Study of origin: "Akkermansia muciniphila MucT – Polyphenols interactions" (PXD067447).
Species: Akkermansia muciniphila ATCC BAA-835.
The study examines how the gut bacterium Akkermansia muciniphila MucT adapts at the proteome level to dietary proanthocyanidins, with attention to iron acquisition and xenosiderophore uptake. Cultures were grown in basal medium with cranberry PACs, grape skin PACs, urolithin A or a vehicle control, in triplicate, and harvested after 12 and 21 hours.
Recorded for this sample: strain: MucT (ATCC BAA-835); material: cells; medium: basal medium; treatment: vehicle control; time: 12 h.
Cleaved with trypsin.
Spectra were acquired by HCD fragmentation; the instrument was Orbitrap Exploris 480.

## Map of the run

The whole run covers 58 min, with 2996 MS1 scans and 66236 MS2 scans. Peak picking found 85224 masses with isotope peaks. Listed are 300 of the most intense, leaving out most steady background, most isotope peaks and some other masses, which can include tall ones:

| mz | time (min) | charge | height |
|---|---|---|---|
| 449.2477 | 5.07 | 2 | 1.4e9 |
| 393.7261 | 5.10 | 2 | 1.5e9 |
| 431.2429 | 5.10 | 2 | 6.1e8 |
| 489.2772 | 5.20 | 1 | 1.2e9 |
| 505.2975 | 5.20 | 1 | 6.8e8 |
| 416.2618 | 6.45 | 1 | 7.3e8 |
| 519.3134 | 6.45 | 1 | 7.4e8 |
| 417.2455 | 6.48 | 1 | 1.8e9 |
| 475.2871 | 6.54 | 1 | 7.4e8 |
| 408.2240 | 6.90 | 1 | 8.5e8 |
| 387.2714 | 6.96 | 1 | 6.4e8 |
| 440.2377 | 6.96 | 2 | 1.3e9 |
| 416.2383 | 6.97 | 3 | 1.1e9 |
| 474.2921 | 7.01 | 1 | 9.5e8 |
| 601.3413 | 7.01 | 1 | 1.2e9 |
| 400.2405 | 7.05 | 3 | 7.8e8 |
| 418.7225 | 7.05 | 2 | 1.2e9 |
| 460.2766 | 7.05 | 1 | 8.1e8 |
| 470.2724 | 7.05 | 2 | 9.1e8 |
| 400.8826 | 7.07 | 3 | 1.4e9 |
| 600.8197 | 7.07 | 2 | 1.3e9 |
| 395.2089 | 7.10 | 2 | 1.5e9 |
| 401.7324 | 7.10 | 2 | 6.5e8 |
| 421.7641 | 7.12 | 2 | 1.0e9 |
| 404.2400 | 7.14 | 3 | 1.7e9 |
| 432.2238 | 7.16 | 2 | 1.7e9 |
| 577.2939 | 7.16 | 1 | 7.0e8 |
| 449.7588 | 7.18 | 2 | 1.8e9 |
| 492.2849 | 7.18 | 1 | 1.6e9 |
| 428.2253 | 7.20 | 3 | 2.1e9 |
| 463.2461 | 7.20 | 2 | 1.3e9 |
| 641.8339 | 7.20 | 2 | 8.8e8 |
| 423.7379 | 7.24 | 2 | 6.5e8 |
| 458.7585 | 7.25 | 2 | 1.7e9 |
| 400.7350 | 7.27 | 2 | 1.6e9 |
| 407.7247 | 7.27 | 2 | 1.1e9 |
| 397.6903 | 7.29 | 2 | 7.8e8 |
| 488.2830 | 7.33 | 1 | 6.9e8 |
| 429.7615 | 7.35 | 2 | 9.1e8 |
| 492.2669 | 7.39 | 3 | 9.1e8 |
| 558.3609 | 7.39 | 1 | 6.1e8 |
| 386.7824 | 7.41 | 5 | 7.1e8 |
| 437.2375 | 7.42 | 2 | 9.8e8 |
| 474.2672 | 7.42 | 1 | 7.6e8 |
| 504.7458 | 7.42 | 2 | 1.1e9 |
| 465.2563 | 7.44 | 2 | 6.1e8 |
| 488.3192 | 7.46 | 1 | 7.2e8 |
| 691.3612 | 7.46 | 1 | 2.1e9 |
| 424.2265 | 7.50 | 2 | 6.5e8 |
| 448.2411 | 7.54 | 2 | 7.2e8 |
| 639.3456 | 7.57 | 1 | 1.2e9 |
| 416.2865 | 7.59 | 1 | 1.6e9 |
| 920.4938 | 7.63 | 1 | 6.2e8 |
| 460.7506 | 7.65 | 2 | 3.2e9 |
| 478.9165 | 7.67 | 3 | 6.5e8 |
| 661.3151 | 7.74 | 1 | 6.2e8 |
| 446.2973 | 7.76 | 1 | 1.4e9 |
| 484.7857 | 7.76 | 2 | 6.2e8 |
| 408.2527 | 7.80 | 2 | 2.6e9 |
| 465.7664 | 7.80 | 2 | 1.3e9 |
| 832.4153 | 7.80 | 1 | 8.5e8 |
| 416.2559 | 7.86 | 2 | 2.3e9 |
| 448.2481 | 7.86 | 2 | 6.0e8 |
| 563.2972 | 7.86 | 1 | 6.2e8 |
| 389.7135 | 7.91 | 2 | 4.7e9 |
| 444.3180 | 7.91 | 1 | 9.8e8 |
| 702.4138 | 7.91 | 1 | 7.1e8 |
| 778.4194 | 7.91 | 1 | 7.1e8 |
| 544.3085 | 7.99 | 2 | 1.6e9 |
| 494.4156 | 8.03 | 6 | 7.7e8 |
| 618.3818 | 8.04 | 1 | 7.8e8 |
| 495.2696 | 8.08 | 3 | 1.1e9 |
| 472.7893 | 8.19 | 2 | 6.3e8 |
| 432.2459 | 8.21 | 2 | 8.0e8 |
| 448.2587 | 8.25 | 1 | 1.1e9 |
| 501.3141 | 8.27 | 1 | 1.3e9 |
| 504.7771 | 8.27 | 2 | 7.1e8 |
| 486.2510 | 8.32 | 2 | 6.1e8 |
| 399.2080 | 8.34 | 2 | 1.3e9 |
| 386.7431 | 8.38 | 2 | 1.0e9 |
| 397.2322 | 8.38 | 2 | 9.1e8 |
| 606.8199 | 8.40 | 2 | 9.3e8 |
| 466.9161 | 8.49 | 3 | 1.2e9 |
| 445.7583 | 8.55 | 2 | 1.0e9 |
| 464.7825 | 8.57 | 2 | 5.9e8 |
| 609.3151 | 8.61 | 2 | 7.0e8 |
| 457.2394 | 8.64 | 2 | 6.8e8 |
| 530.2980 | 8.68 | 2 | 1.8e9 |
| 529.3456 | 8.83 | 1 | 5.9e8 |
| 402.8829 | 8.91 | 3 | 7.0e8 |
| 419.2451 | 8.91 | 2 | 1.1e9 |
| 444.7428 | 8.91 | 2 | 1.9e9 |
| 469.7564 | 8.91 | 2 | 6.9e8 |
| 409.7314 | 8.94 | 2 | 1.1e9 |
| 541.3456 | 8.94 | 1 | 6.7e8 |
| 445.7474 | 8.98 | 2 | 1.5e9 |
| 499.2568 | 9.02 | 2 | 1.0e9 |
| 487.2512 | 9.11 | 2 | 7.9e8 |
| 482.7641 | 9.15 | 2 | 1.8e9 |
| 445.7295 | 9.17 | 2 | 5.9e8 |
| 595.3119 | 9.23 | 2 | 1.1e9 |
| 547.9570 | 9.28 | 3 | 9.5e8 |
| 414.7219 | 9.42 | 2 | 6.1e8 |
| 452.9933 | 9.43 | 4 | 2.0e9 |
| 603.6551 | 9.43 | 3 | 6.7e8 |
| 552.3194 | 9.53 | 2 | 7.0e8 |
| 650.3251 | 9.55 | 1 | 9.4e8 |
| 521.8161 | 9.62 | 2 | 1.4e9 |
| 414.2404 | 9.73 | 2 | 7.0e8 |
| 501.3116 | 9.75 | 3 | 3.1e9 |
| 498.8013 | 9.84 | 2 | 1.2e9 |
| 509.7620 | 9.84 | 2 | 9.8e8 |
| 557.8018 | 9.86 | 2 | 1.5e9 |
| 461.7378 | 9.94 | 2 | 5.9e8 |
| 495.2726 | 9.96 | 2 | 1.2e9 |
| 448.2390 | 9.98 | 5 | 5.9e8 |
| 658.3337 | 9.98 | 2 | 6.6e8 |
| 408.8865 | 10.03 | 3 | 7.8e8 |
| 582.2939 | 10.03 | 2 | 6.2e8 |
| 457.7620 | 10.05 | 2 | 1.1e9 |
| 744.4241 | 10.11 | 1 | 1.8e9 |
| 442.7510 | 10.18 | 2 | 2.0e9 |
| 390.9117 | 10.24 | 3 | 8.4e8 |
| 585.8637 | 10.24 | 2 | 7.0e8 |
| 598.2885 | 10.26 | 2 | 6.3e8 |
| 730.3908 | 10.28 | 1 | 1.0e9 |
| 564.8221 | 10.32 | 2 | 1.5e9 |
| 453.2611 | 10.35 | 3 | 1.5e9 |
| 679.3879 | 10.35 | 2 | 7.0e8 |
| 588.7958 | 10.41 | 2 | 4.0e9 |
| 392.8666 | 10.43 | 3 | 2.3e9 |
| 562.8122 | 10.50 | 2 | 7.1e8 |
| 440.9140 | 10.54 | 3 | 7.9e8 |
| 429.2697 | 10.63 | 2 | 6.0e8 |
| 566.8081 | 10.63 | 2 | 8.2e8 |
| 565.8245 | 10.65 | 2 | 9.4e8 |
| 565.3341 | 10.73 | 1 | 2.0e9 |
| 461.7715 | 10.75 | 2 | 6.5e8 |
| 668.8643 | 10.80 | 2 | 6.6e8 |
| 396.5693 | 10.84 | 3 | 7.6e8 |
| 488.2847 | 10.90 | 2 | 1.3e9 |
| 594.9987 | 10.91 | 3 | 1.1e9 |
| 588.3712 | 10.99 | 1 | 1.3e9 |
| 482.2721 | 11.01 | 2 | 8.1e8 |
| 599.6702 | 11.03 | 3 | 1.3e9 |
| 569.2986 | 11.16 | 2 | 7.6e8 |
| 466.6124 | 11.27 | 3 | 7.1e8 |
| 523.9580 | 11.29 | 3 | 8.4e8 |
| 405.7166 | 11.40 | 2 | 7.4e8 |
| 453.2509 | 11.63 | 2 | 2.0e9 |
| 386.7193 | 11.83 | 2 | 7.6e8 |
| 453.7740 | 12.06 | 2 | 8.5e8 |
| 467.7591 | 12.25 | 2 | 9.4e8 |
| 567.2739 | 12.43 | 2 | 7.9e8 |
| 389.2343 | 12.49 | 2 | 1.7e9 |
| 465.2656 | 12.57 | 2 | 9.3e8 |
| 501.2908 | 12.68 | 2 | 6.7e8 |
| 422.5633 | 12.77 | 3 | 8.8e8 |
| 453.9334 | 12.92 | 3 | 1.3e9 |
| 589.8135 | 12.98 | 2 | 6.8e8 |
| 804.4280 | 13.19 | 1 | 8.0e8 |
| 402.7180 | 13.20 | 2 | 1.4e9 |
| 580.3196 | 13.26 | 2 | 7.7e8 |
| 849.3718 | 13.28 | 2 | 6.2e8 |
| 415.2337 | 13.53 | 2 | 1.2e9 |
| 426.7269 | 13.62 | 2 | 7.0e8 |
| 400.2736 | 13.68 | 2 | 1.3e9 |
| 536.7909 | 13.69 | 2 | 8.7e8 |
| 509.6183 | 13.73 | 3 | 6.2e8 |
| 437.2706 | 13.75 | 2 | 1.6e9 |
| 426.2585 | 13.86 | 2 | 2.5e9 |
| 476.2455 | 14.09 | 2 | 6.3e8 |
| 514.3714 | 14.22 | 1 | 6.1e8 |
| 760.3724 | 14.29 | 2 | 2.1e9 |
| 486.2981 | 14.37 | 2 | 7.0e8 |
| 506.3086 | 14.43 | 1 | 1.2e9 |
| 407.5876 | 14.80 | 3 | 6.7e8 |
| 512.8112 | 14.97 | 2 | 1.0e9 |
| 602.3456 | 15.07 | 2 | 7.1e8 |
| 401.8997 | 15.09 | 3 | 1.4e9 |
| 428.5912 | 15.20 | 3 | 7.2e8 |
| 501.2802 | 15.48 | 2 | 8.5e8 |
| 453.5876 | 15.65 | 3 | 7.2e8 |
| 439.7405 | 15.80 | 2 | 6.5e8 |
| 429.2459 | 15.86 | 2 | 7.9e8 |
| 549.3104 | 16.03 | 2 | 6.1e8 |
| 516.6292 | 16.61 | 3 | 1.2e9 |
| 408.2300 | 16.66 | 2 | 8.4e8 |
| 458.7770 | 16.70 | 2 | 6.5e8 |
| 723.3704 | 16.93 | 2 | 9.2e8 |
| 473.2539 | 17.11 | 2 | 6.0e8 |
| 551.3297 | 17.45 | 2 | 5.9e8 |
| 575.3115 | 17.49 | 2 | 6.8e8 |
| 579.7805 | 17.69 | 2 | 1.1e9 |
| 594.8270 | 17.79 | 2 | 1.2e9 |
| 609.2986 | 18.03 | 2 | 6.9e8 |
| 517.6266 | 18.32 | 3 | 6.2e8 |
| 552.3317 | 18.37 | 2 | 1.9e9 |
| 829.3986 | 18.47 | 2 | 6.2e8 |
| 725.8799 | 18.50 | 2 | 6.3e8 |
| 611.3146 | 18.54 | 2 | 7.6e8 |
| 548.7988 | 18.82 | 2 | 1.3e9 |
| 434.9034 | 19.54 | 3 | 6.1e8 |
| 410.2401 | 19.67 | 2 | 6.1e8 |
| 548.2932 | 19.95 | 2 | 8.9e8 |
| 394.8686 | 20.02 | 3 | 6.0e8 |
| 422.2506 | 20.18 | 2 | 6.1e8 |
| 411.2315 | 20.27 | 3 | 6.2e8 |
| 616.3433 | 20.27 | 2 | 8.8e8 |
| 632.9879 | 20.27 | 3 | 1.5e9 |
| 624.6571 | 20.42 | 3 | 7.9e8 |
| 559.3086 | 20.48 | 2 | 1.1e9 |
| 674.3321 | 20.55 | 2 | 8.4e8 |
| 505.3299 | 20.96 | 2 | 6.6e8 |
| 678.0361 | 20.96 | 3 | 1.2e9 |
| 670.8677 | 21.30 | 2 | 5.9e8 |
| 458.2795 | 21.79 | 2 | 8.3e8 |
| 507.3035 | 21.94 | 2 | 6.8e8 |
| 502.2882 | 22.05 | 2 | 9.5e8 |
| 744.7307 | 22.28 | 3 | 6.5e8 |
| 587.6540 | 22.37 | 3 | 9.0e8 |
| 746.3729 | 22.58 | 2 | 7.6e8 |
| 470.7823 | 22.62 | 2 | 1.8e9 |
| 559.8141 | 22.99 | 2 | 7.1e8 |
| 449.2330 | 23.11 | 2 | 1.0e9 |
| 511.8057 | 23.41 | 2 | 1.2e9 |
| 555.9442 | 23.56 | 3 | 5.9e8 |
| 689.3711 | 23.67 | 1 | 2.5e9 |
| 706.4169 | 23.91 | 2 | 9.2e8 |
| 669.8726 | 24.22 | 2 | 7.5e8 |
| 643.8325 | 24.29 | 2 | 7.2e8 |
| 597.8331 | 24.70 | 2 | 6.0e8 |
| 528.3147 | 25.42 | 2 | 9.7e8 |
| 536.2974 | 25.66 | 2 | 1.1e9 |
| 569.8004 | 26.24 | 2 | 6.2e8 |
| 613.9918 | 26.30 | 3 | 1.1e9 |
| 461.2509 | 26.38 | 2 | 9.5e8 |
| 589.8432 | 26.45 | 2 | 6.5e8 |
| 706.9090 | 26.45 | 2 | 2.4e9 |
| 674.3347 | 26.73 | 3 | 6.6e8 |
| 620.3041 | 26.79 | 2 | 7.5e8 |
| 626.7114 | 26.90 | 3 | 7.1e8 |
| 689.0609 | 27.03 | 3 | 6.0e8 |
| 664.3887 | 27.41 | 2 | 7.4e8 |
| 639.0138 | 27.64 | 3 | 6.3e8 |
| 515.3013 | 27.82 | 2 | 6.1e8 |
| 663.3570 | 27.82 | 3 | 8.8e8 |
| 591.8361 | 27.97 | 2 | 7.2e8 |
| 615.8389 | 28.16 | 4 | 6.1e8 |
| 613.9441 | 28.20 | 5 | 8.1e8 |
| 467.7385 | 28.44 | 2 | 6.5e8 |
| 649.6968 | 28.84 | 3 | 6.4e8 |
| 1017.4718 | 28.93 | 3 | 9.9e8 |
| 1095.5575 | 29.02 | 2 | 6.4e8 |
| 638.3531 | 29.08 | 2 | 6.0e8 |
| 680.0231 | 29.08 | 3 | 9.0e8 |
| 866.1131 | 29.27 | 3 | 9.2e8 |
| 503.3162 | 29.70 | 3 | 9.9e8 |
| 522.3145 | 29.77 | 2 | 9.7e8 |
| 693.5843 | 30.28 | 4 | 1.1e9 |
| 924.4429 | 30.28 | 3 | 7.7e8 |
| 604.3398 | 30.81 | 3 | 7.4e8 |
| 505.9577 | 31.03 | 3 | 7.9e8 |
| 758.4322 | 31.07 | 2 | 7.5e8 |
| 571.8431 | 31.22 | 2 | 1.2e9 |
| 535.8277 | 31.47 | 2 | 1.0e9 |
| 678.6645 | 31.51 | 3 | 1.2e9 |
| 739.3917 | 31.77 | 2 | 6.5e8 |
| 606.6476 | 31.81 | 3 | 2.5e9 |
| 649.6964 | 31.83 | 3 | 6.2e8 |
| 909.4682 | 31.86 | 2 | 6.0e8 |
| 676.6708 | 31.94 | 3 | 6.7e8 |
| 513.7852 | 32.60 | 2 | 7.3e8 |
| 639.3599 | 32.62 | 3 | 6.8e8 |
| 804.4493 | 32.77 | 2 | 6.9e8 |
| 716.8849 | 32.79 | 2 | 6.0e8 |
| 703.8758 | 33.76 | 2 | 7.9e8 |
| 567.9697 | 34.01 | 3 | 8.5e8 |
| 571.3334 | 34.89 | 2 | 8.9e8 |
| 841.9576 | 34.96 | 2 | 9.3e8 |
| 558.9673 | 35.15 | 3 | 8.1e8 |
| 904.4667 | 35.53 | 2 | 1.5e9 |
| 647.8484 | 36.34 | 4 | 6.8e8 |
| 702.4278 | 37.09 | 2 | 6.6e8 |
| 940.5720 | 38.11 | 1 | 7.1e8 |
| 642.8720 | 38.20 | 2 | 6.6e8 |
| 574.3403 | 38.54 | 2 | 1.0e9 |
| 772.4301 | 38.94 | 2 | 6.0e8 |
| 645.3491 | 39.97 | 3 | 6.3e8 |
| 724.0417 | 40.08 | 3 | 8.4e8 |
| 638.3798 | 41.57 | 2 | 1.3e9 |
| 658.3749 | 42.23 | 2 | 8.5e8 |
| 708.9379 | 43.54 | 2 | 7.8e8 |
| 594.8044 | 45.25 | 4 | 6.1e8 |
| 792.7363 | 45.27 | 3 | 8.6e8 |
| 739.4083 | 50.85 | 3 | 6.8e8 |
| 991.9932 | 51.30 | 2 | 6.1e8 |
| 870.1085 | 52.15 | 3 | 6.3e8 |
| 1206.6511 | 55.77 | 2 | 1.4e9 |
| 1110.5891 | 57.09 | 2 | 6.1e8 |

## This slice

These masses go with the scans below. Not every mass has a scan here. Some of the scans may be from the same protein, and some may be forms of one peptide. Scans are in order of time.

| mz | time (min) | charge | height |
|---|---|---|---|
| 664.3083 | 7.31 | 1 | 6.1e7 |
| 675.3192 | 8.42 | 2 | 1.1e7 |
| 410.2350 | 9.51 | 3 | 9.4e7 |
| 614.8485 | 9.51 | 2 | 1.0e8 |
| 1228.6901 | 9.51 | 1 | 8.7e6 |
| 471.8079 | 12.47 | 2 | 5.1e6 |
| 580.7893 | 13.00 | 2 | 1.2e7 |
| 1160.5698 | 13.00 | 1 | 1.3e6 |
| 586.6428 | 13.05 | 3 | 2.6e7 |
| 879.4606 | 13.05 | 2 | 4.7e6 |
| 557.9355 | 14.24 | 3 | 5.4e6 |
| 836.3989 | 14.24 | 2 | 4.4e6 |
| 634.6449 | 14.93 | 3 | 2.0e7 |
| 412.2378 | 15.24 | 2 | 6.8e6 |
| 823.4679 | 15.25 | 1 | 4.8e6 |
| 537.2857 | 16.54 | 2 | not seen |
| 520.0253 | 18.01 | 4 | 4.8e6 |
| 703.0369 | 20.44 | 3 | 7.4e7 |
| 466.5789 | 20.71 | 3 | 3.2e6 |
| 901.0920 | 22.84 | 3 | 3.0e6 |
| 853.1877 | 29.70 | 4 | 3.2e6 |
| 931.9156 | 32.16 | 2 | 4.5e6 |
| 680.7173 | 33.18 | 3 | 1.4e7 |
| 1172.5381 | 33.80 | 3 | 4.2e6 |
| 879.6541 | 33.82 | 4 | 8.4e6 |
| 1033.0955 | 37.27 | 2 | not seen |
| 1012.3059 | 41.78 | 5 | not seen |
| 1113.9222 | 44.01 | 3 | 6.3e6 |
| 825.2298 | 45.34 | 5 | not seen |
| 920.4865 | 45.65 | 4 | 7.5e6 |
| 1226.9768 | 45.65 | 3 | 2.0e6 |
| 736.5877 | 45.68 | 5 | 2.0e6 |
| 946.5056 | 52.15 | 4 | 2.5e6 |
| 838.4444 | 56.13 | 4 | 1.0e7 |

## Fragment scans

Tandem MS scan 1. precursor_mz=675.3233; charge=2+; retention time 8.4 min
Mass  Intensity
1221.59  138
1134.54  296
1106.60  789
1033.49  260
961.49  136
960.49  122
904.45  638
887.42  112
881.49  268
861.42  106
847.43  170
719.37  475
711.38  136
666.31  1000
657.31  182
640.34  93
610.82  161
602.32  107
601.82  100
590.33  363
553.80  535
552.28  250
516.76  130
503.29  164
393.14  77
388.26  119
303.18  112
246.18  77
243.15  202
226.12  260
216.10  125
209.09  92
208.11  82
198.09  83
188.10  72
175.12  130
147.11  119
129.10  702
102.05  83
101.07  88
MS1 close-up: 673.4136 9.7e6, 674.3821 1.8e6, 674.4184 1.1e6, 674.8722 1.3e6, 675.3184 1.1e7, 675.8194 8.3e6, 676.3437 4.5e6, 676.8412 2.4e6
Assigned peaks: {"precursor-H2O++": 666.31, "y8": 904.45, "y6": 719.37, "y5": 590.33, "y10": 1134.54, "y9": 1033.49, "y7": 847.43, "y4": 503.29, "y1": 175.12, "b2": 216.10, "y8-NH3": 887.42, "y2": 303.18, "a1": 101.07, "immonium E": 102.05, "b2-H2O": 198.09, "a2": 188.10}
Possible peptides: {"QSTEGQESSIQR": "fairly confident"}
Protein: ABC transporter related (Amuc_0157, B2ULV7)
Likely interfering peptide: KNPQGLAHDAAVK/2 at m/z 674.87, with y1 147.11, b2 243.15, y2 246.18, y4 388.26, y6 640.34, y7 711.38, y9 881.49, b9 961.49, y11 1106.60

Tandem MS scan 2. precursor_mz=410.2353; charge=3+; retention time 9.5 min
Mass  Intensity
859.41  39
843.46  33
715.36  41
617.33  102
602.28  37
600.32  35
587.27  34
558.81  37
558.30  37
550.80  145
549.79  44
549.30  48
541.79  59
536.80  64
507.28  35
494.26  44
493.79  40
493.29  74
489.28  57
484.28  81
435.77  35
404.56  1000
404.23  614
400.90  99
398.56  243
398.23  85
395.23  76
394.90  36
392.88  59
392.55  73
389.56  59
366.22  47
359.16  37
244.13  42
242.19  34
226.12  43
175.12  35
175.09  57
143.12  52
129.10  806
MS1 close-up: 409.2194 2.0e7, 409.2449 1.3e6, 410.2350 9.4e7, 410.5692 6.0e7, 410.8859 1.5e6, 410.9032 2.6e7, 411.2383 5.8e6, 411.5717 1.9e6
Assigned peaks: {"precursor-NH3+++": 404.56, "y1-H2O": 129.10, "precursor-H2O+++": 404.23, "y10++": 550.80, "b10++": 541.79, "y9++": 494.26, "y8": 859.41, "b2": 242.19}
Possible peptides: {"KIKSRGSGHMK": "fairly confident"}
Protein: Uncharacterized protein (Amuc_0150, B2ULV0)

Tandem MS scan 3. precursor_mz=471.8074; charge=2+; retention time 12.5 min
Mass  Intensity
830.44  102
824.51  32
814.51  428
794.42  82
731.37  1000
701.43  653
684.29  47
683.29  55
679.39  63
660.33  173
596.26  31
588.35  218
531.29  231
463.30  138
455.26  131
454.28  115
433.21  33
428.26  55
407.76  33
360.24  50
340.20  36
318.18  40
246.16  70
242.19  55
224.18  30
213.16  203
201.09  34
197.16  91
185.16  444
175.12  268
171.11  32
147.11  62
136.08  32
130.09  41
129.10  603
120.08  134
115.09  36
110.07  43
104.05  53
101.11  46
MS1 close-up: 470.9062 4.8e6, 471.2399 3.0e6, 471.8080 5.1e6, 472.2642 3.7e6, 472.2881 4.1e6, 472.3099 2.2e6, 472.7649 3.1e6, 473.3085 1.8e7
Assigned peaks: {"y6": 701.43, "y7": 814.51, "y1": 175.12, "y5": 588.35, "precursor-NH3++": 463.30, "b2": 242.19, "y3": 360.24, "a1": 101.11, "y7++": 407.76, "b2-H2O": 224.18}
Possible peptides: {"KLLDIGKR": "fairly confident", "KLLDLGKR": "doubtful"}
Protein: Uncharacterized protein (Amuc_0793, B2UQ92)
Likely interfering peptide: LVAEGVEAR/2 at m/z 472.26, with b2 213.16, y2 246.16, y5 531.29, y6 660.33, y7 731.37, y8 830.44

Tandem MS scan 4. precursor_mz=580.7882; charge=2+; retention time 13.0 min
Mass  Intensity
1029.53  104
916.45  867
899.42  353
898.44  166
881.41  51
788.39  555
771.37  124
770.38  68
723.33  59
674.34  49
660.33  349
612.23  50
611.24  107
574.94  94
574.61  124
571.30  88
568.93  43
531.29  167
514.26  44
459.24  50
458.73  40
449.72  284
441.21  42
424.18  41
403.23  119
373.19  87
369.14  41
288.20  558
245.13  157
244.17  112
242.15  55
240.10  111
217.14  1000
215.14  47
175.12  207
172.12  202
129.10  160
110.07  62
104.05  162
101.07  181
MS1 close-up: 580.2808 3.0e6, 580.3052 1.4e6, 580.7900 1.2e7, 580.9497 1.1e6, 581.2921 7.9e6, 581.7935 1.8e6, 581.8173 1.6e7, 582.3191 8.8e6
Assigned peaks: {"a2": 217.14, "y7": 916.45, "y2": 288.20, "y6": 788.39, "y7-NH3": 899.42, "y5": 660.33, "y7-H2O++": 449.72, "y1": 175.12, "immonium Q": 101.07, "y4": 531.29, "y7-H2O": 898.44, "immonium M": 104.05, "b2": 245.13, "y6-NH3": 771.37, "y3": 403.23, "y8": 1029.53, "b3": 373.19, "y6-H2O": 770.38, "internal IQ": 242.15, "y4-NH3": 514.26, "y7++": 458.73}
Possible peptides: {"MIQQEQDIR": "confident"}
Protein: Uncharacterized protein (Amuc_1985, B2UNT0)

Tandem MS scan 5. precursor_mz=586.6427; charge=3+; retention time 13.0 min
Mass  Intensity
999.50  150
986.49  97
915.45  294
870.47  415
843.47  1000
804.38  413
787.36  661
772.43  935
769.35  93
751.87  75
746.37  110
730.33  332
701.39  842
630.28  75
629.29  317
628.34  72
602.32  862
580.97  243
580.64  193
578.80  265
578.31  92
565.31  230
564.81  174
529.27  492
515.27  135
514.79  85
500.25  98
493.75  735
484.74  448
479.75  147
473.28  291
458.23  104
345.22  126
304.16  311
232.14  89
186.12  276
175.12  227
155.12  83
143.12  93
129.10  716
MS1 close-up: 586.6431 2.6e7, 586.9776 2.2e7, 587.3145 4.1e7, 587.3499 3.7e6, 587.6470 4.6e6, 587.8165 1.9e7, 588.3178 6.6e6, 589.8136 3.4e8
Assigned peaks: {"y8": 843.47, "y7": 772.43, "y5": 602.32, "y6": 701.39, "b9++": 493.75, "b7": 787.36, "b10++": 529.27, "b9-H2O++": 484.74, "b6": 730.33, "b5": 629.29, "b8": 915.45, "y4": 473.28, "internal GK": 186.12, "b11++": 578.80, "precursor-NH3+++": 580.97, "y1": 175.12, "precursor-H2O+++": 580.64, "y3": 345.22, "b8++": 458.23, "b9": 986.49, "b7-H2O": 769.35, "y2": 232.14, "y10++": 514.79, "y14++": 751.87}
Possible peptides: {"VRDEETGKAAVEQIGR": "confident"}
Protein: Uncharacterized protein (Amuc_0793, B2UQ92)
Likely interfering peptide: GLTRAELEER/2 at m/z 587.32, with y2 304.16, b6 628.34, y6 746.37, b8 870.47, b9 999.50

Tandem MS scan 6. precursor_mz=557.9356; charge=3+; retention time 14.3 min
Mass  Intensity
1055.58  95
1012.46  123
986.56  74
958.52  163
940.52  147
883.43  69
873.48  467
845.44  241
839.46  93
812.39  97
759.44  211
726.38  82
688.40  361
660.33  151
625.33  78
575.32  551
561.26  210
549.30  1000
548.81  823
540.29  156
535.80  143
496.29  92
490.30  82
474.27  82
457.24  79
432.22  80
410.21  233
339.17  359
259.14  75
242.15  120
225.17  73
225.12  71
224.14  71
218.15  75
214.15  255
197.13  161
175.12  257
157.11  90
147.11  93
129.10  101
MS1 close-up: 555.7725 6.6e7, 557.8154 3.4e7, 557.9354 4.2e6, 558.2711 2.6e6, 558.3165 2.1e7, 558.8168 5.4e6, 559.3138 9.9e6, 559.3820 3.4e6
Assigned peaks: {"y1": 175.12, "y5": 561.26, "y6": 660.33, "b10": 1012.46, "b8": 812.39, "y1-H2O": 157.11, "y4": 432.22, "b9": 883.43}
Possible peptides: {"IGRPDASDAEVEEAGR": "fairly confident"}
Protein: ABC transporter related (Amuc_0157, B2ULV7)
Likely interfering peptide: QLNALTQQAK/2 at m/z 557.81, with y1 147.11, y2 218.15, b2 242.15, y4 474.27, y5 575.32, y6 688.40, y7 759.44, y8 873.48, y9 986.56

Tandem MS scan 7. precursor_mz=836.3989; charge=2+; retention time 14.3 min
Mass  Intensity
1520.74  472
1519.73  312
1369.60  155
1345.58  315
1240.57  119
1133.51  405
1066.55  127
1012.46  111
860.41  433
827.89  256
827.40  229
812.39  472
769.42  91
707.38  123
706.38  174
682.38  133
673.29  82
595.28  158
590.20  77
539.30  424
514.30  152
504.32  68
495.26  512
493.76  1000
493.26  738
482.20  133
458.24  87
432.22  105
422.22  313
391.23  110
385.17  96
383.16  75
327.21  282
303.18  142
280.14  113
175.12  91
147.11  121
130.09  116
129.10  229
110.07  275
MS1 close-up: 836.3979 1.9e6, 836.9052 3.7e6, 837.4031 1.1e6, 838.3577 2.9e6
Same neutral mass as scan 6, in a different charge state and at about the same time. Shared peaks include scan 6's b8, b10, y1 and y4.
Assigned peaks: {"b8": 812.39, "y8": 860.41, "b5": 539.30, "y11": 1133.51, "y13": 1345.58, "b3": 327.21, "precursor-NH3++": 827.89, "precursor-H2O++": 827.40, "b13": 1369.60, "y3": 303.18, "b12": 1240.57, "b10": 1012.46, "y4": 432.22, "y1": 175.12, "y13++": 673.29}
Possible peptides: {"IGRPDASDAEVEEAGR": "fairly confident"}
Protein: ABC transporter related (Amuc_0157, B2ULV7)

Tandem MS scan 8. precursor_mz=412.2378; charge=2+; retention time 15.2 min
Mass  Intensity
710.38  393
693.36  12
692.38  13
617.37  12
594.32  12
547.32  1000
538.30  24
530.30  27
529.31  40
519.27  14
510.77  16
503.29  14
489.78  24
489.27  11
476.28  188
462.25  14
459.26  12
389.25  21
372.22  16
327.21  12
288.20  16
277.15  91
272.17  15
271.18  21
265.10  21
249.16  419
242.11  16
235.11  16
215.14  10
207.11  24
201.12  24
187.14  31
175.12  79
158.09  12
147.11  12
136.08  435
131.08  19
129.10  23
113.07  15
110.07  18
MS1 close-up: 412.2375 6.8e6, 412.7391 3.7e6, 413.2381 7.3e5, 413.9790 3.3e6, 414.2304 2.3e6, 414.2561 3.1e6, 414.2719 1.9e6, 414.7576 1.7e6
Assigned peaks: {"y5": 547.32, "immonium Y": 136.08, "a2": 249.16, "y6": 710.38, "y4": 476.28, "b2": 277.15, "y1": 175.12, "y5-H2O": 529.31, "internal TL-CO": 187.14, "y5-NH3": 530.30, "internal YA-CO": 207.11, "y2-NH3": 271.18, "y3": 389.25, "internal YA": 235.11, "y2": 288.20, "y3-NH3": 372.22, "y6-H2O": 692.38, "y4-NH3": 459.26, "y6-NH3": 693.36, "y1-NH3": 158.09, "internal TL": 215.14}
Possible peptides: {"LYASTLR": "confident"}
Protein: Uncharacterized protein (Amuc_1985, B2UNT0)

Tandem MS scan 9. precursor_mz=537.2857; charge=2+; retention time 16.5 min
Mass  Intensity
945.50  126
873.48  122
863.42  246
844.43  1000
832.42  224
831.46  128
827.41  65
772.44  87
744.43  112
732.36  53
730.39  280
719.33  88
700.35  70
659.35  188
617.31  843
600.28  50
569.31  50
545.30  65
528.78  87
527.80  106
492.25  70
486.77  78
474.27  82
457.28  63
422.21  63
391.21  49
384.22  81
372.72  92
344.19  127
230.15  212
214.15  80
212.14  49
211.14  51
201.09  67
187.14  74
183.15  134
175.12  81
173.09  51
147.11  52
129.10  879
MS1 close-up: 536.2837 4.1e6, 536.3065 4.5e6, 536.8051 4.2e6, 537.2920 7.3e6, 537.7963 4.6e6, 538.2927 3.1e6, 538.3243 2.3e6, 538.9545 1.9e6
Assigned peaks: {"y6": 659.35, "y8": 873.48, "y7": 772.44, "y4": 474.27, "y1": 175.12, "b2": 201.09, "y5": 545.30, "a2": 173.09}
Possible peptides: {"AETLNAGLER": "fairly confident"}
Protein: ABC transporter related (Amuc_0157, B2ULV7)
Likely interfering peptide: TKNLPELCR/2 at m/z 537.29, with b2 230.15, b3 344.19, y3 391.21, b4 457.28, y5 617.31, y6 730.39, y7 844.43

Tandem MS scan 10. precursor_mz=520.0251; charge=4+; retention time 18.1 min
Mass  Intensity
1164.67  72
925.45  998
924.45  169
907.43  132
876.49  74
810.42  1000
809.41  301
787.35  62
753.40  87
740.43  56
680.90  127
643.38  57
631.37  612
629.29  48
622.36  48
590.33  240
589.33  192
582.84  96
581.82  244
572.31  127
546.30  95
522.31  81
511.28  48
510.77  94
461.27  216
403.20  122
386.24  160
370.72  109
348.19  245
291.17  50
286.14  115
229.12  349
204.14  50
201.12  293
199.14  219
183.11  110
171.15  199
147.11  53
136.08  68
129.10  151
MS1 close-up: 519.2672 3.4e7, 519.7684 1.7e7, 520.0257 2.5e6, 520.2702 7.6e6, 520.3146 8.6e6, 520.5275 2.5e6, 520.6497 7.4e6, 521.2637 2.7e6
Assigned peaks: {"y10++": 581.82, "y9++": 546.30, "immonium Y": 136.08, "b7": 787.35, "b5": 629.29}
Possible peptides: {"VRDEETGKAAVEQIGRYR": "tentative"}
Protein: Uncharacterized protein (Amuc_0793, B2UQ92), if the peptide is right
Likely interfering peptide: VVVPPKGAAPSAVPAAK/3 at m/z 520.32, with y1 147.11, b2 199.14, y4 386.24, y7 643.38, y8 740.43, y13 1164.67

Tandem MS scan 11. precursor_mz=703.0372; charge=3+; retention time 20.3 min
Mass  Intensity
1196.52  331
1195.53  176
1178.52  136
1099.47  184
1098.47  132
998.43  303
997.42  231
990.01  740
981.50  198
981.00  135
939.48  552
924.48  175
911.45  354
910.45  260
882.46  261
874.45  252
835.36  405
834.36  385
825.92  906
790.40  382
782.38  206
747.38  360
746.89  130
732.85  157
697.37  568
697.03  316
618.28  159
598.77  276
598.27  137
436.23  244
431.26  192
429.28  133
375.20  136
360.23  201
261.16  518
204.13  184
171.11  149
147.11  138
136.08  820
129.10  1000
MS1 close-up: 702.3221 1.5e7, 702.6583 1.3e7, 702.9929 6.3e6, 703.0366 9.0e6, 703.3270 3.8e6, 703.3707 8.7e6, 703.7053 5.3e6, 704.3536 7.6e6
Assigned peaks: none
Possible peptides: unassigned
A peptide near this m/z would explain some peaks: GIHQPDVYPTYSEQDAER/3 at m/z 702.32, with b2 171.11, y3 375.20, b4 436.23, y5 618.28, b7 747.38, y7 834.36, b8 910.45, y8 997.42, y9 1098.47, y10 1195.53

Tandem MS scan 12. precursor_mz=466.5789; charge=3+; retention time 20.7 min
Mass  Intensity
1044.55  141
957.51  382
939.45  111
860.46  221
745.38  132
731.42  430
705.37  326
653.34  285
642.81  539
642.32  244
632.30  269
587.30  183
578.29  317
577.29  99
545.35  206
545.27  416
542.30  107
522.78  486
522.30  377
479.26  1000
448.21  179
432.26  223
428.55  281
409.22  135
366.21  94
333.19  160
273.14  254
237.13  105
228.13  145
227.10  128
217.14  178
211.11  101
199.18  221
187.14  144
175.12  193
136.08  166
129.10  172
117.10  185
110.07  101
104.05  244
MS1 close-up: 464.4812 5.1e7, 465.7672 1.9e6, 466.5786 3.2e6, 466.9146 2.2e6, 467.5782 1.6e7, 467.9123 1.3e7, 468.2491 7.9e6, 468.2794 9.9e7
Assigned peaks: {"y5": 545.27, "b5": 522.30, "b6": 653.34, "y6": 632.30, "y5++": 273.14, "immonium M": 104.05, "y1": 175.12, "y4": 448.21, "y3": 333.19, "b4": 409.22, "y7": 745.38, "b2": 237.13, "immonium H": 110.07}
Possible peptides: {"HVTAIMLSPDASR": "confident"}
Protein: Uncharacterized protein (Amuc_0793, B2UQ92)
Likely interfering peptide: VQESPEWLKER/3 at m/z 467.58, with b2 228.13, y3 432.26, y5 731.42, y6 860.46, y7 957.51, y8 1044.55

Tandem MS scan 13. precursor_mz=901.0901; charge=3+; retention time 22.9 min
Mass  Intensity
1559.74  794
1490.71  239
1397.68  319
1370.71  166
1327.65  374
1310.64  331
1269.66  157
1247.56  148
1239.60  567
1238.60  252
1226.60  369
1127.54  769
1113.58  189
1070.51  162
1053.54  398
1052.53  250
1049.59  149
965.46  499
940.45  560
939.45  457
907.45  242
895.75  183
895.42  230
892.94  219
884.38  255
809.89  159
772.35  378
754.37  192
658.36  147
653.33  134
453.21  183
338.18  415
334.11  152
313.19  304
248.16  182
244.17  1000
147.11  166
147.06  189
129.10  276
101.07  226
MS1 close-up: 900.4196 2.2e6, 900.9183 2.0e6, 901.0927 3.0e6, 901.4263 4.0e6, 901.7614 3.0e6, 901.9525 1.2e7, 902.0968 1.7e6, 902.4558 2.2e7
Assigned peaks: {"y17++": 965.46, "b7": 772.35, "y1-H2O": 129.10, "immonium Q": 101.07, "y10": 1113.58, "y2": 248.16, "y1": 147.11}
Possible peptides: {"DKAEQAEPFQEDAEGNTHETLLTK": "tentative"}
Protein: Uncharacterized protein (Amuc_0793, B2UQ92), if the peptide is right

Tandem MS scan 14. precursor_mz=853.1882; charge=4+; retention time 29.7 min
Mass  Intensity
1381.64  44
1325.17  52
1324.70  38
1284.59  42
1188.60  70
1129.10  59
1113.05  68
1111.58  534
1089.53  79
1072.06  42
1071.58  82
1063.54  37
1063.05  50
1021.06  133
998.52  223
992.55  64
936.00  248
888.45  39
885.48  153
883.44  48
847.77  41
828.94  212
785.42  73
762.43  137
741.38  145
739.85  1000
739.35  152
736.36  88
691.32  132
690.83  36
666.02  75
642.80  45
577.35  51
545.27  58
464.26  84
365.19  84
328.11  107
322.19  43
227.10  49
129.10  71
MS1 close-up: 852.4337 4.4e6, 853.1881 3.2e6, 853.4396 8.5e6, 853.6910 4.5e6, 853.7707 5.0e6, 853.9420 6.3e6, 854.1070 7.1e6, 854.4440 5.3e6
Assigned peaks: {"y19++": 1111.58, "y17++": 998.52, "y15++": 885.48, "y19+++": 741.38, "b7": 762.43, "internal PDD": 328.11, "y6": 736.36, "b3": 365.19, "b4": 464.26, "b10": 1089.53, "y17+++": 666.02, "b11": 1188.60, "b10++": 545.27, "b5": 577.35, "y18++": 1063.05, "internal PE": 227.10, "y23+++": 883.44, "y2": 322.19}
Possible peptides: {"INHVLNAPDDVPEPENPRIPAAWKGEVEFR": "fairly confident"}
Protein: ABC transporter related (Amuc_0157, B2ULV7)

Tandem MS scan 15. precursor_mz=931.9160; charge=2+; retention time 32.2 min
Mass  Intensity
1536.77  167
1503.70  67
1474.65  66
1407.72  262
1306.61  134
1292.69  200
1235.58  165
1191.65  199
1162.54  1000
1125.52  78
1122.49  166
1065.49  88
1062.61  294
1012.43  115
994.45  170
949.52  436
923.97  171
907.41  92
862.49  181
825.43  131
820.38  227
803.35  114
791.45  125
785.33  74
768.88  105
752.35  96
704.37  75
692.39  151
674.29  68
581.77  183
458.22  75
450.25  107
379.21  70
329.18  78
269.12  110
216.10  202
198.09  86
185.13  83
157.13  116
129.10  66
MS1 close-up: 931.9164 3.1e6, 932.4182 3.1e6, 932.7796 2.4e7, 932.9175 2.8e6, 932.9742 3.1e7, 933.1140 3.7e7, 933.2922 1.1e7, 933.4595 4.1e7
Assigned peaks: {"y9": 1012.43, "y10": 1125.52, "y13": 1474.65}
Possible peptides: {"MSAVDSFINETGEGYSR": "tentative"}
Protein: ABC transporter related (Amuc_0157, B2ULV7), if the peptide is right
Likely interfering peptide: ALGYMEKPCEIAQSIPASSPEDFNAK/3 at m/z 932.78, with b2 185.13, y7 820.38, y8 907.41, y9 994.45, y10 1065.49, b10 1122.49, y11 1162.54, b11 1235.58, b12 1306.61

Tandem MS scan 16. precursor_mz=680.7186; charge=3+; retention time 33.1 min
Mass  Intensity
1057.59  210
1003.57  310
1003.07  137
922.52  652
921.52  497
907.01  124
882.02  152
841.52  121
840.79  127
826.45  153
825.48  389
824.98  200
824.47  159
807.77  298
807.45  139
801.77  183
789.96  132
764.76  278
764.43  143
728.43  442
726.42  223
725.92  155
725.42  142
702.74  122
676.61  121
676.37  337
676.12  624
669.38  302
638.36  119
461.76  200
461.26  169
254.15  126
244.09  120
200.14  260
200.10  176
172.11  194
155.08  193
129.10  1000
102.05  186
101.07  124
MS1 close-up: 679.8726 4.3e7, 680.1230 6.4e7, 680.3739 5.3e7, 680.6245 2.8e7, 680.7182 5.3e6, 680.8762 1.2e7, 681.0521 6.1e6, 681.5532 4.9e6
Assigned peaks: {"y1-H2O": 129.10, "y6": 728.43, "a2": 200.14, "y9": 1057.59, "immonium E": 102.05, "y16++": 907.01, "immonium Q": 101.07, "y7": 841.52}
Possible peptides: {"NLKEALNSLSELPKEVQK": "fairly confident"}
Protein: Uncharacterized protein (Amuc_0793, B2UQ92)

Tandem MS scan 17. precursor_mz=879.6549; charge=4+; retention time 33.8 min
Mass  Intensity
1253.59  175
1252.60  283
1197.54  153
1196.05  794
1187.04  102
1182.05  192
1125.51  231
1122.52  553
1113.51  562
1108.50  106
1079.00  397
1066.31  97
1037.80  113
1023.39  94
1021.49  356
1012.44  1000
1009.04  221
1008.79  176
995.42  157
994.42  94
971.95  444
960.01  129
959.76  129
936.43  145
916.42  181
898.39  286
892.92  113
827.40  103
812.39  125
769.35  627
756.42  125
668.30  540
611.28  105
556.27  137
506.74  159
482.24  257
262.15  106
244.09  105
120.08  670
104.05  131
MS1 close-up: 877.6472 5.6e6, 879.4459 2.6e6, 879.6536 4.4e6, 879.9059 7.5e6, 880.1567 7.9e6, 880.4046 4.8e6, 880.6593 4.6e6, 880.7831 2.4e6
Assigned peaks: {"y9": 1012.44, "b23++": 1196.05, "immonium F": 120.08, "y7": 769.35, "b22-H2O++": 1113.51, "b22++": 1122.52, "y6": 668.30, "b19++": 971.95, "b21++": 1079.00, "b20++": 1021.49, "y8": 898.39, "b24++": 1252.60, "y4": 482.24, "y10": 1125.51, "b26+++": 916.42, "b10++": 506.74, "y9-NH3": 995.42, "b18++": 936.43, "b11++": 556.27, "immonium M": 104.05, "b8": 812.39, "b17++": 892.92, "y10-NH3": 1108.50, "y2": 262.15, "internal NE": 244.09, "y5": 611.28, "b16++": 827.40, "b23-H2O++": 1187.04, "y9-H2O": 994.42}
Possible peptides: {"IGRPDASDAEVEEAGRMSAVDSFINETGEGYSR": "confident"}
Protein: ABC transporter related (Amuc_0157, B2ULV7)

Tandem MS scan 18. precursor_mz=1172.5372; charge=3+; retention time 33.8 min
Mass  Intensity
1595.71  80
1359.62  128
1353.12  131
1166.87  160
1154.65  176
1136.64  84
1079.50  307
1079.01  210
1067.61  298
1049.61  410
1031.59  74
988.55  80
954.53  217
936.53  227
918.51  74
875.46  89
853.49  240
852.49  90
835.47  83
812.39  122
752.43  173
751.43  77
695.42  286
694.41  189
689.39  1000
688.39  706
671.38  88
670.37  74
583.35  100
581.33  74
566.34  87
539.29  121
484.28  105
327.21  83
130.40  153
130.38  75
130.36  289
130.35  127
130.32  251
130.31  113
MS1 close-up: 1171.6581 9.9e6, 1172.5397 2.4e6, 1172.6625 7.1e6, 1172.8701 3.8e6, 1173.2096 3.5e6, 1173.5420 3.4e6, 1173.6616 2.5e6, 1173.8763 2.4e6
Relative to scan 7, this peptide measures about 1843.81 Da heavier. The peaks in common include scan 7's b3, b5 and b8.
Assigned peaks: {"b21++": 1079.01, "precursor-NH3+++": 1166.87, "y12": 1359.62, "b8": 812.39, "b5": 539.29, "b3": 327.21}
Possible peptides: {"IGRPDASDAEVEEAGRMSAVDSFINETGEGYSR": "tentative"}
Protein: ABC transporter related (Amuc_0157, B2ULV7), if the peptide is right

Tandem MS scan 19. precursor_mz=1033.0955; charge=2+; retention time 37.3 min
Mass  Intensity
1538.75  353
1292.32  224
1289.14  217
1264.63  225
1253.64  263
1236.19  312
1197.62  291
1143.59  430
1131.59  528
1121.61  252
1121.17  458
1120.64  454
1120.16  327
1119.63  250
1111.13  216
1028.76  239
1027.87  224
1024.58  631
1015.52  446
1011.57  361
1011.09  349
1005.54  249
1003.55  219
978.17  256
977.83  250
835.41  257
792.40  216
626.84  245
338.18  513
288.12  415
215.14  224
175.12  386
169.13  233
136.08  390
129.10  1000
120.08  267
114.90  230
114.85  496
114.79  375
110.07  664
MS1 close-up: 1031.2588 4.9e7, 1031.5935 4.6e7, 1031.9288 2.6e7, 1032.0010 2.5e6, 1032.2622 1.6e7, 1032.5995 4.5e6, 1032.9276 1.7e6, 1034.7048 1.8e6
Assigned peaks: none
Possible peptides: not identified

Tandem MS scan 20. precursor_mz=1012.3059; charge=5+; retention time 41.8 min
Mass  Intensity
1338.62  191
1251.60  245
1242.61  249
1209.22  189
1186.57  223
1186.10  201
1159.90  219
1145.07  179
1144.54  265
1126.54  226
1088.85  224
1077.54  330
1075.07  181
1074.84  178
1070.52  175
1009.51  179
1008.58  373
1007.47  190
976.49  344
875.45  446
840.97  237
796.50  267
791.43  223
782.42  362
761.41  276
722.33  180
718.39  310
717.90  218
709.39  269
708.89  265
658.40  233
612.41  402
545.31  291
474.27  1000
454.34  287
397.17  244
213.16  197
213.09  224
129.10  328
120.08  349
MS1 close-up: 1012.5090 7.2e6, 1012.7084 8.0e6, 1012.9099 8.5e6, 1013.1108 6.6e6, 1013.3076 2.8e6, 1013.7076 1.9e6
Assigned peaks: none
Possible peptides: no peptide assigned

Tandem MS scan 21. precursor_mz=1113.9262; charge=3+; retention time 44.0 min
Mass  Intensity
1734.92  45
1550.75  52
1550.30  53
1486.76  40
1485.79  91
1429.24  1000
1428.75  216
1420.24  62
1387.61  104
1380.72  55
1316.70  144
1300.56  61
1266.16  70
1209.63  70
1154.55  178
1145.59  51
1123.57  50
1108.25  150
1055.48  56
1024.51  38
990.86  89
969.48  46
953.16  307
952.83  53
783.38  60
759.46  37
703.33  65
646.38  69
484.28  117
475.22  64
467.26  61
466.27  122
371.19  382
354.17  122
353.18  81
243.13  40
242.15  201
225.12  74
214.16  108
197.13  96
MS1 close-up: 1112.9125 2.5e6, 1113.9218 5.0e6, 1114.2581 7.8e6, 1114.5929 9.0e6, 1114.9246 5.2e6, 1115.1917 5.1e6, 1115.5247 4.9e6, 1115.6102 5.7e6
Assigned peaks: {"b3": 371.19, "y27++": 1428.75, "b2": 242.15, "precursor-NH3+++": 1108.25, "b4-H2O": 466.27, "b3-NH3": 354.17, "b4": 484.28, "a2": 214.16, "b3-H2O": 353.18, "b2-NH3": 225.12, "y6": 646.38, "y27-NH3++": 1420.24, "y7": 759.46}
Possible peptides: {"QLELPGATLQEQAQVSAQMTEAQKISGELIK": "tentative"}
Protein: Uncharacterized protein (Amuc_0793, B2UQ92), if the peptide is right

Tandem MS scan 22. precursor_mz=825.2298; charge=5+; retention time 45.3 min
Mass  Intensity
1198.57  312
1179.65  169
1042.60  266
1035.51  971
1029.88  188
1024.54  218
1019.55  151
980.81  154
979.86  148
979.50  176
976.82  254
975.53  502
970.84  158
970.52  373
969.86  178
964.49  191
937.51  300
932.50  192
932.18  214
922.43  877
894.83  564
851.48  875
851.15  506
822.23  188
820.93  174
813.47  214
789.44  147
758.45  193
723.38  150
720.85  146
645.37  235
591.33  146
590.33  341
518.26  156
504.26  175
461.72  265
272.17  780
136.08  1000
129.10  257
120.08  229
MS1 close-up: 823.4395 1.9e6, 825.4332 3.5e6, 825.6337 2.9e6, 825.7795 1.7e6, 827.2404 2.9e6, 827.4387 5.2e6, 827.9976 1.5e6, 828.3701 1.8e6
Assigned peaks: {"immonium Y": 136.08, "b9": 1035.51, "b8": 922.43, "y23+++ iso1": 851.48, "y24+++": 894.83, "y23+++": 851.15, "y26+++": 975.53, "y11++": 590.33, "b10": 1198.57, "y25+++": 937.51, "y10": 1042.60, "b8++": 461.72, "y6": 645.37, "immonium F": 120.08, "y7": 758.45, "y27+++": 1029.88, "y11": 1179.65, "b9++": 518.26, "y21+++": 789.44, "b12++": 720.85}
Possible peptides: {"TGERIYSDLYNQMNAFSLRDKLDLVHGNILNAITAR": "fairly confident"}
Protein: Uncharacterized protein (Amuc_1985, B2UNT0)

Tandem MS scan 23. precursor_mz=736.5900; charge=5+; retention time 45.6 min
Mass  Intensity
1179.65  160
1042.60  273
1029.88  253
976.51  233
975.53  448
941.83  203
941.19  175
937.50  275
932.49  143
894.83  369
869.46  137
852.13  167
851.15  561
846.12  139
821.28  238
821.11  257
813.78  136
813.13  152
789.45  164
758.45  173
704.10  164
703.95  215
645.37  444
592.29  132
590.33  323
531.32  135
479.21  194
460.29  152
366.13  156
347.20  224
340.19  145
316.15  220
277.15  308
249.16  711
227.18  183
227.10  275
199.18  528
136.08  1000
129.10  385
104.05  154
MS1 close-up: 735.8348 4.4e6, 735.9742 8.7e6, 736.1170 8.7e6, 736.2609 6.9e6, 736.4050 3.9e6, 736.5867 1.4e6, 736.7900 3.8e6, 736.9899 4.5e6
Relative to scan 22, the neutral mass is about 443.20 Da lighter. Recurring here: that scan's y11, y11++, y21+++, y23+++, y24+++, y25+++, y26+++ and y27+++.
Assigned peaks: {"immonium Y": 136.08, "a2": 249.16, "y23+++": 851.15, "internal IL-CO": 199.18, "y26+++": 975.53, "y6": 645.37, "y24+++": 894.83, "y11++": 590.33, "b2": 277.15, "y25+++": 937.50, "y10": 1042.60, "y27+++": 1029.88, "y3": 347.20, "internal SDL": 316.15, "b4": 479.21, "internal IL": 227.18, "y7": 758.45, "y21+++": 789.45, "y11": 1179.65, "internal YSD": 366.13, "immonium M": 104.05, "y4": 460.29, "y22+++": 813.13, "y5": 531.32, "b5": 592.29}
Possible peptides: {"IYSDLYNQMNAFSLRDKLDLVHGNILNAITAR": "confident"}
Protein: Uncharacterized protein (Amuc_1985, B2UNT0)

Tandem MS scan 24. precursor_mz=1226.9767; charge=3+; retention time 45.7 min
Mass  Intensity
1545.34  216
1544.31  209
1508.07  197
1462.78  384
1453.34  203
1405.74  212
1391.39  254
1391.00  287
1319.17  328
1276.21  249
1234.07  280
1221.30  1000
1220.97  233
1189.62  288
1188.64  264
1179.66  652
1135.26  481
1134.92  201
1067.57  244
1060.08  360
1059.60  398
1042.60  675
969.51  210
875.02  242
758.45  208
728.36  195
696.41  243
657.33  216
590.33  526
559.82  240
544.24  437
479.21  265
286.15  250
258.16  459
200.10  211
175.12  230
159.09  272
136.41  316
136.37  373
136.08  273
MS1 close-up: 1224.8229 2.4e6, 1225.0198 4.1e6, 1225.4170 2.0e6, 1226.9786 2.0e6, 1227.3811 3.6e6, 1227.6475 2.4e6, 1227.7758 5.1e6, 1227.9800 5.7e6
The same neutral mass as scan 23, at another charge and at about the same time. The peaks in common include scan 23's b4, y7, y10, y11 and y11++.
Assigned peaks: {"precursor-NH3+++": 1221.30, "y10": 1042.60, "y11": 1179.66, "y11++": 590.33, "y30+++ iso1": 1135.26, "y26++": 1462.78, "b22++": 1319.17, "immonium Y": 136.08, "b4": 479.21, "y23++": 1276.21, "y13++": 696.41, "precursor-H2O+++": 1220.97, "y1": 175.12, "y25++": 1405.74, "y27++": 1544.31, "y7": 758.45, "y30+++": 1134.92}
Possible peptides: {"IYSDLYNQMNAFSLRDKLDLVHGNILNAITAR": "fairly confident"}
Protein: Uncharacterized protein (Amuc_1985, B2UNT0)

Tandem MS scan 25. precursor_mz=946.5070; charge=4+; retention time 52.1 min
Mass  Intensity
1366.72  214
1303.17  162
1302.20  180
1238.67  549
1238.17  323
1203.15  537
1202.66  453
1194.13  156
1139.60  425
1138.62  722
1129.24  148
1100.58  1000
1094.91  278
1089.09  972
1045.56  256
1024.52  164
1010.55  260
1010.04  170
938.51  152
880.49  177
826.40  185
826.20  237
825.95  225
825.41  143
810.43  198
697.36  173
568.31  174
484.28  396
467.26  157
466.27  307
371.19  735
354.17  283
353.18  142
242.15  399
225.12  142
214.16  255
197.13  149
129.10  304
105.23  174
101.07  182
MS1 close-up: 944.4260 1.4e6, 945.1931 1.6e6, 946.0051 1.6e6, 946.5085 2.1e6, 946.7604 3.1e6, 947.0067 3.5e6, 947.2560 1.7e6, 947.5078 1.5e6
Assigned peaks: {"y31+++": 1100.58, "y20++": 1089.09, "b3": 371.19, "y21++": 1138.62, "y23++ iso1": 1238.67, "y22++": 1202.66, "b2": 242.15, "b4": 484.28, "y23++": 1238.17, "b4-H2O": 466.27, "b3-NH3": 354.17, "y19++": 1045.56, "a2": 214.16, "y25++": 1366.72, "b8": 810.43, "a1": 101.07, "y24++": 1302.20, "y16++": 880.49, "internal PGATLQ": 568.31, "y18++": 1010.04, "b4-NH3": 467.26, "y22-NH3++": 1194.13, "b3-H2O": 353.18, "b2-NH3": 225.12}
Possible peptides: {"QLELPGATLQEQAQVSAQMTEAQKISGELIKSLSR": "fairly confident"}
Protein: Uncharacterized protein (Amuc_0793, B2UQ92)

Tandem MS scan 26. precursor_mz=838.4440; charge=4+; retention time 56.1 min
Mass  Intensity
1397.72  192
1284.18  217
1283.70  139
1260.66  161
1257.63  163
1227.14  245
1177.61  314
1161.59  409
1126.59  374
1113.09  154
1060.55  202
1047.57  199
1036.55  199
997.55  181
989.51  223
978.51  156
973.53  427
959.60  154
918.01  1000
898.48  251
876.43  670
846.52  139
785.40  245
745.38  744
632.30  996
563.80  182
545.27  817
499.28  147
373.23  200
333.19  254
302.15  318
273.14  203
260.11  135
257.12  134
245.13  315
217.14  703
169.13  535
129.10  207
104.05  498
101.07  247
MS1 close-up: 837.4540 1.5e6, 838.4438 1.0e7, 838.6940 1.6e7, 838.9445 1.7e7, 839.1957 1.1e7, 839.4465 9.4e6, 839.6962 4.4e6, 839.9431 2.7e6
Relative to scan 12, the neutral mass is about 1953.03 Da heavier. Shared peaks include that scan's y3, y5, y5++, y6 and y7.
Assigned peaks: {"y17++": 918.01, "y6": 632.30, "y5": 545.27, "y7": 745.38, "a2": 217.14, "y8": 876.43, "immonium M": 104.05, "y18-NH3++": 973.53, "y11": 1161.59, "b10": 1126.59, "b3": 302.15, "b2": 245.13, "y21++": 1177.61, "y3": 333.19, "b8": 898.48, "immonium Q": 101.07, "y22++": 1227.14, "b7": 785.40, "y9": 989.51, "y5++": 273.14, "y10": 1060.55, "y19++": 1047.57, "y13": 1397.72, "b9": 997.55, "b11": 1257.63, "y12": 1260.66, "y20++": 1113.09, "internal MQ": 260.11, "internal QQ": 257.12}
Possible peptides: {"LMGVQQQLVEMMQPIVKHVTAIMLSPDASR": "confident"}
Protein: Uncharacterized protein (Amuc_0793, B2UQ92)

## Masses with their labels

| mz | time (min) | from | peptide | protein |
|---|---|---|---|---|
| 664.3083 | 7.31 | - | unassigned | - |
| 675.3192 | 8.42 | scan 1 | QSTEGQESSIQR | ABC transporter related (B2ULV7) |
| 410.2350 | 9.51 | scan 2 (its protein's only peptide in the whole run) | KIKSRGSGHMK | Uncharacterized protein (B2ULV0) (rests on one peptide) |
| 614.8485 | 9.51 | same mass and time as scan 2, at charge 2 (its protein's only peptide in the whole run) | KIKSRGSGHMK | Uncharacterized protein (B2ULV0) (rests on one peptide) |
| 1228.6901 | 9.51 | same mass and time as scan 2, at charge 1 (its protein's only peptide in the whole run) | KIKSRGSGHMK | Uncharacterized protein (B2ULV0) (rests on one peptide) |
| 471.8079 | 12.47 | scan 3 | KLLDIGKR | Uncharacterized protein (B2UQ92) |
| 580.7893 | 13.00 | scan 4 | MIQQEQDIR | Uncharacterized protein (B2UNT0) |
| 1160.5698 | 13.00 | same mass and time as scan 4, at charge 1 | MIQQEQDIR | Uncharacterized protein (B2UNT0) |
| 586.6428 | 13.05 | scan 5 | VRDEETGKAAVEQIGR | Uncharacterized protein (B2UQ92) |
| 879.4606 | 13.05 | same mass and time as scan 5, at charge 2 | VRDEETGKAAVEQIGR | Uncharacterized protein (B2UQ92) |
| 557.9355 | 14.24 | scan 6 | IGRPDASDAEVEEAGR | ABC transporter related (B2ULV7) |
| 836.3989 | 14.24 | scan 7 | IGRPDASDAEVEEAGR | ABC transporter related (B2ULV7) |
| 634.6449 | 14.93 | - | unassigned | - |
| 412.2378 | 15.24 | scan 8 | LYASTLR | Uncharacterized protein (B2UNT0) |
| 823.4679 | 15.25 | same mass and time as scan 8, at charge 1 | LYASTLR | Uncharacterized protein (B2UNT0) |
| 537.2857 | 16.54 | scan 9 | AETLNAGLER | ABC transporter related (B2ULV7) |
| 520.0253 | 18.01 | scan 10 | VRDEETGKAAVEQIGRYR (uncertain) | Uncharacterized protein (B2UQ92), if the peptide is right |
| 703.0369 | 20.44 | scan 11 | unassigned | - |
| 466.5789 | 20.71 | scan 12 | HVTAIMLSPDASR | Uncharacterized protein (B2UQ92) |
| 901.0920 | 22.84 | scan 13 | DKAEQAEPFQEDAEGNTHETLLTK (uncertain) | Uncharacterized protein (B2UQ92), if the peptide is right |
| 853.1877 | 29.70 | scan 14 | INHVLNAPDDVPEPENPRIPAAWKGEVEFR | ABC transporter related (B2ULV7) |
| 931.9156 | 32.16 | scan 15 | MSAVDSFINETGEGYSR (uncertain) | ABC transporter related (B2ULV7), if the peptide is right |
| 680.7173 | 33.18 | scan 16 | NLKEALNSLSELPKEVQK | Uncharacterized protein (B2UQ92) |
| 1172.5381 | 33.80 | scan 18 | IGRPDASDAEVEEAGRMSAVDSFINETGEGYSR (uncertain) | ABC transporter related (B2ULV7), if the peptide is right |
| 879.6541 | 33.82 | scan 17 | IGRPDASDAEVEEAGRMSAVDSFINETGEGYSR | ABC transporter related (B2ULV7) |
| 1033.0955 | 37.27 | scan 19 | unassigned | - |
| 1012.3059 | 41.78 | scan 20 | unassigned | - |
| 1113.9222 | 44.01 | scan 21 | QLELPGATLQEQAQVSAQMTEAQKISGELIK (uncertain) | Uncharacterized protein (B2UQ92), if the peptide is right |
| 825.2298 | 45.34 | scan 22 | TGERIYSDLYNQMNAFSLRDKLDLVHGNILNAITAR | Uncharacterized protein (B2UNT0) |
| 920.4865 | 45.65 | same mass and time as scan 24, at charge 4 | IYSDLYNQMNAFSLRDKLDLVHGNILNAITAR | Uncharacterized protein (B2UNT0) |
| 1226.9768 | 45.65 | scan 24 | IYSDLYNQMNAFSLRDKLDLVHGNILNAITAR | Uncharacterized protein (B2UNT0) |
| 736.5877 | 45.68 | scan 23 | IYSDLYNQMNAFSLRDKLDLVHGNILNAITAR | Uncharacterized protein (B2UNT0) |
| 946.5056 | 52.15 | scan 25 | QLELPGATLQEQAQVSAQMTEAQKISGELIKSLSR | Uncharacterized protein (B2UQ92) |
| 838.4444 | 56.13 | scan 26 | LMGVQQQLVEMMQPIVKHVTAIMLSPDASR | Uncharacterized protein (B2UQ92) |

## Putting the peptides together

- Scans 1, 6, 7, 9, 14 and 17: 5 peptides of ABC transporter related (Amuc_0157, B2ULV7). These scans cover residues 4-15, 333-372 and 465-497 of its 616 residues. Scans 15 and 18 may belong here too.
- Scans 3, 5, 12, 16, 25 and 26: 6 peptides of Uncharacterized protein (Amuc_0793, B2UQ92). These scans cover residues 66-108, 177-192 and 218-265 of its 272 residues. Scans 10, 13 and 21 may belong here too.
- Scans 4, 8, 22, 23 and 24: 4 peptides of Uncharacterized protein (Amuc_1985, B2UNT0). These scans cover residues 729-764, 771-777 and 821-829 of its 848 residues.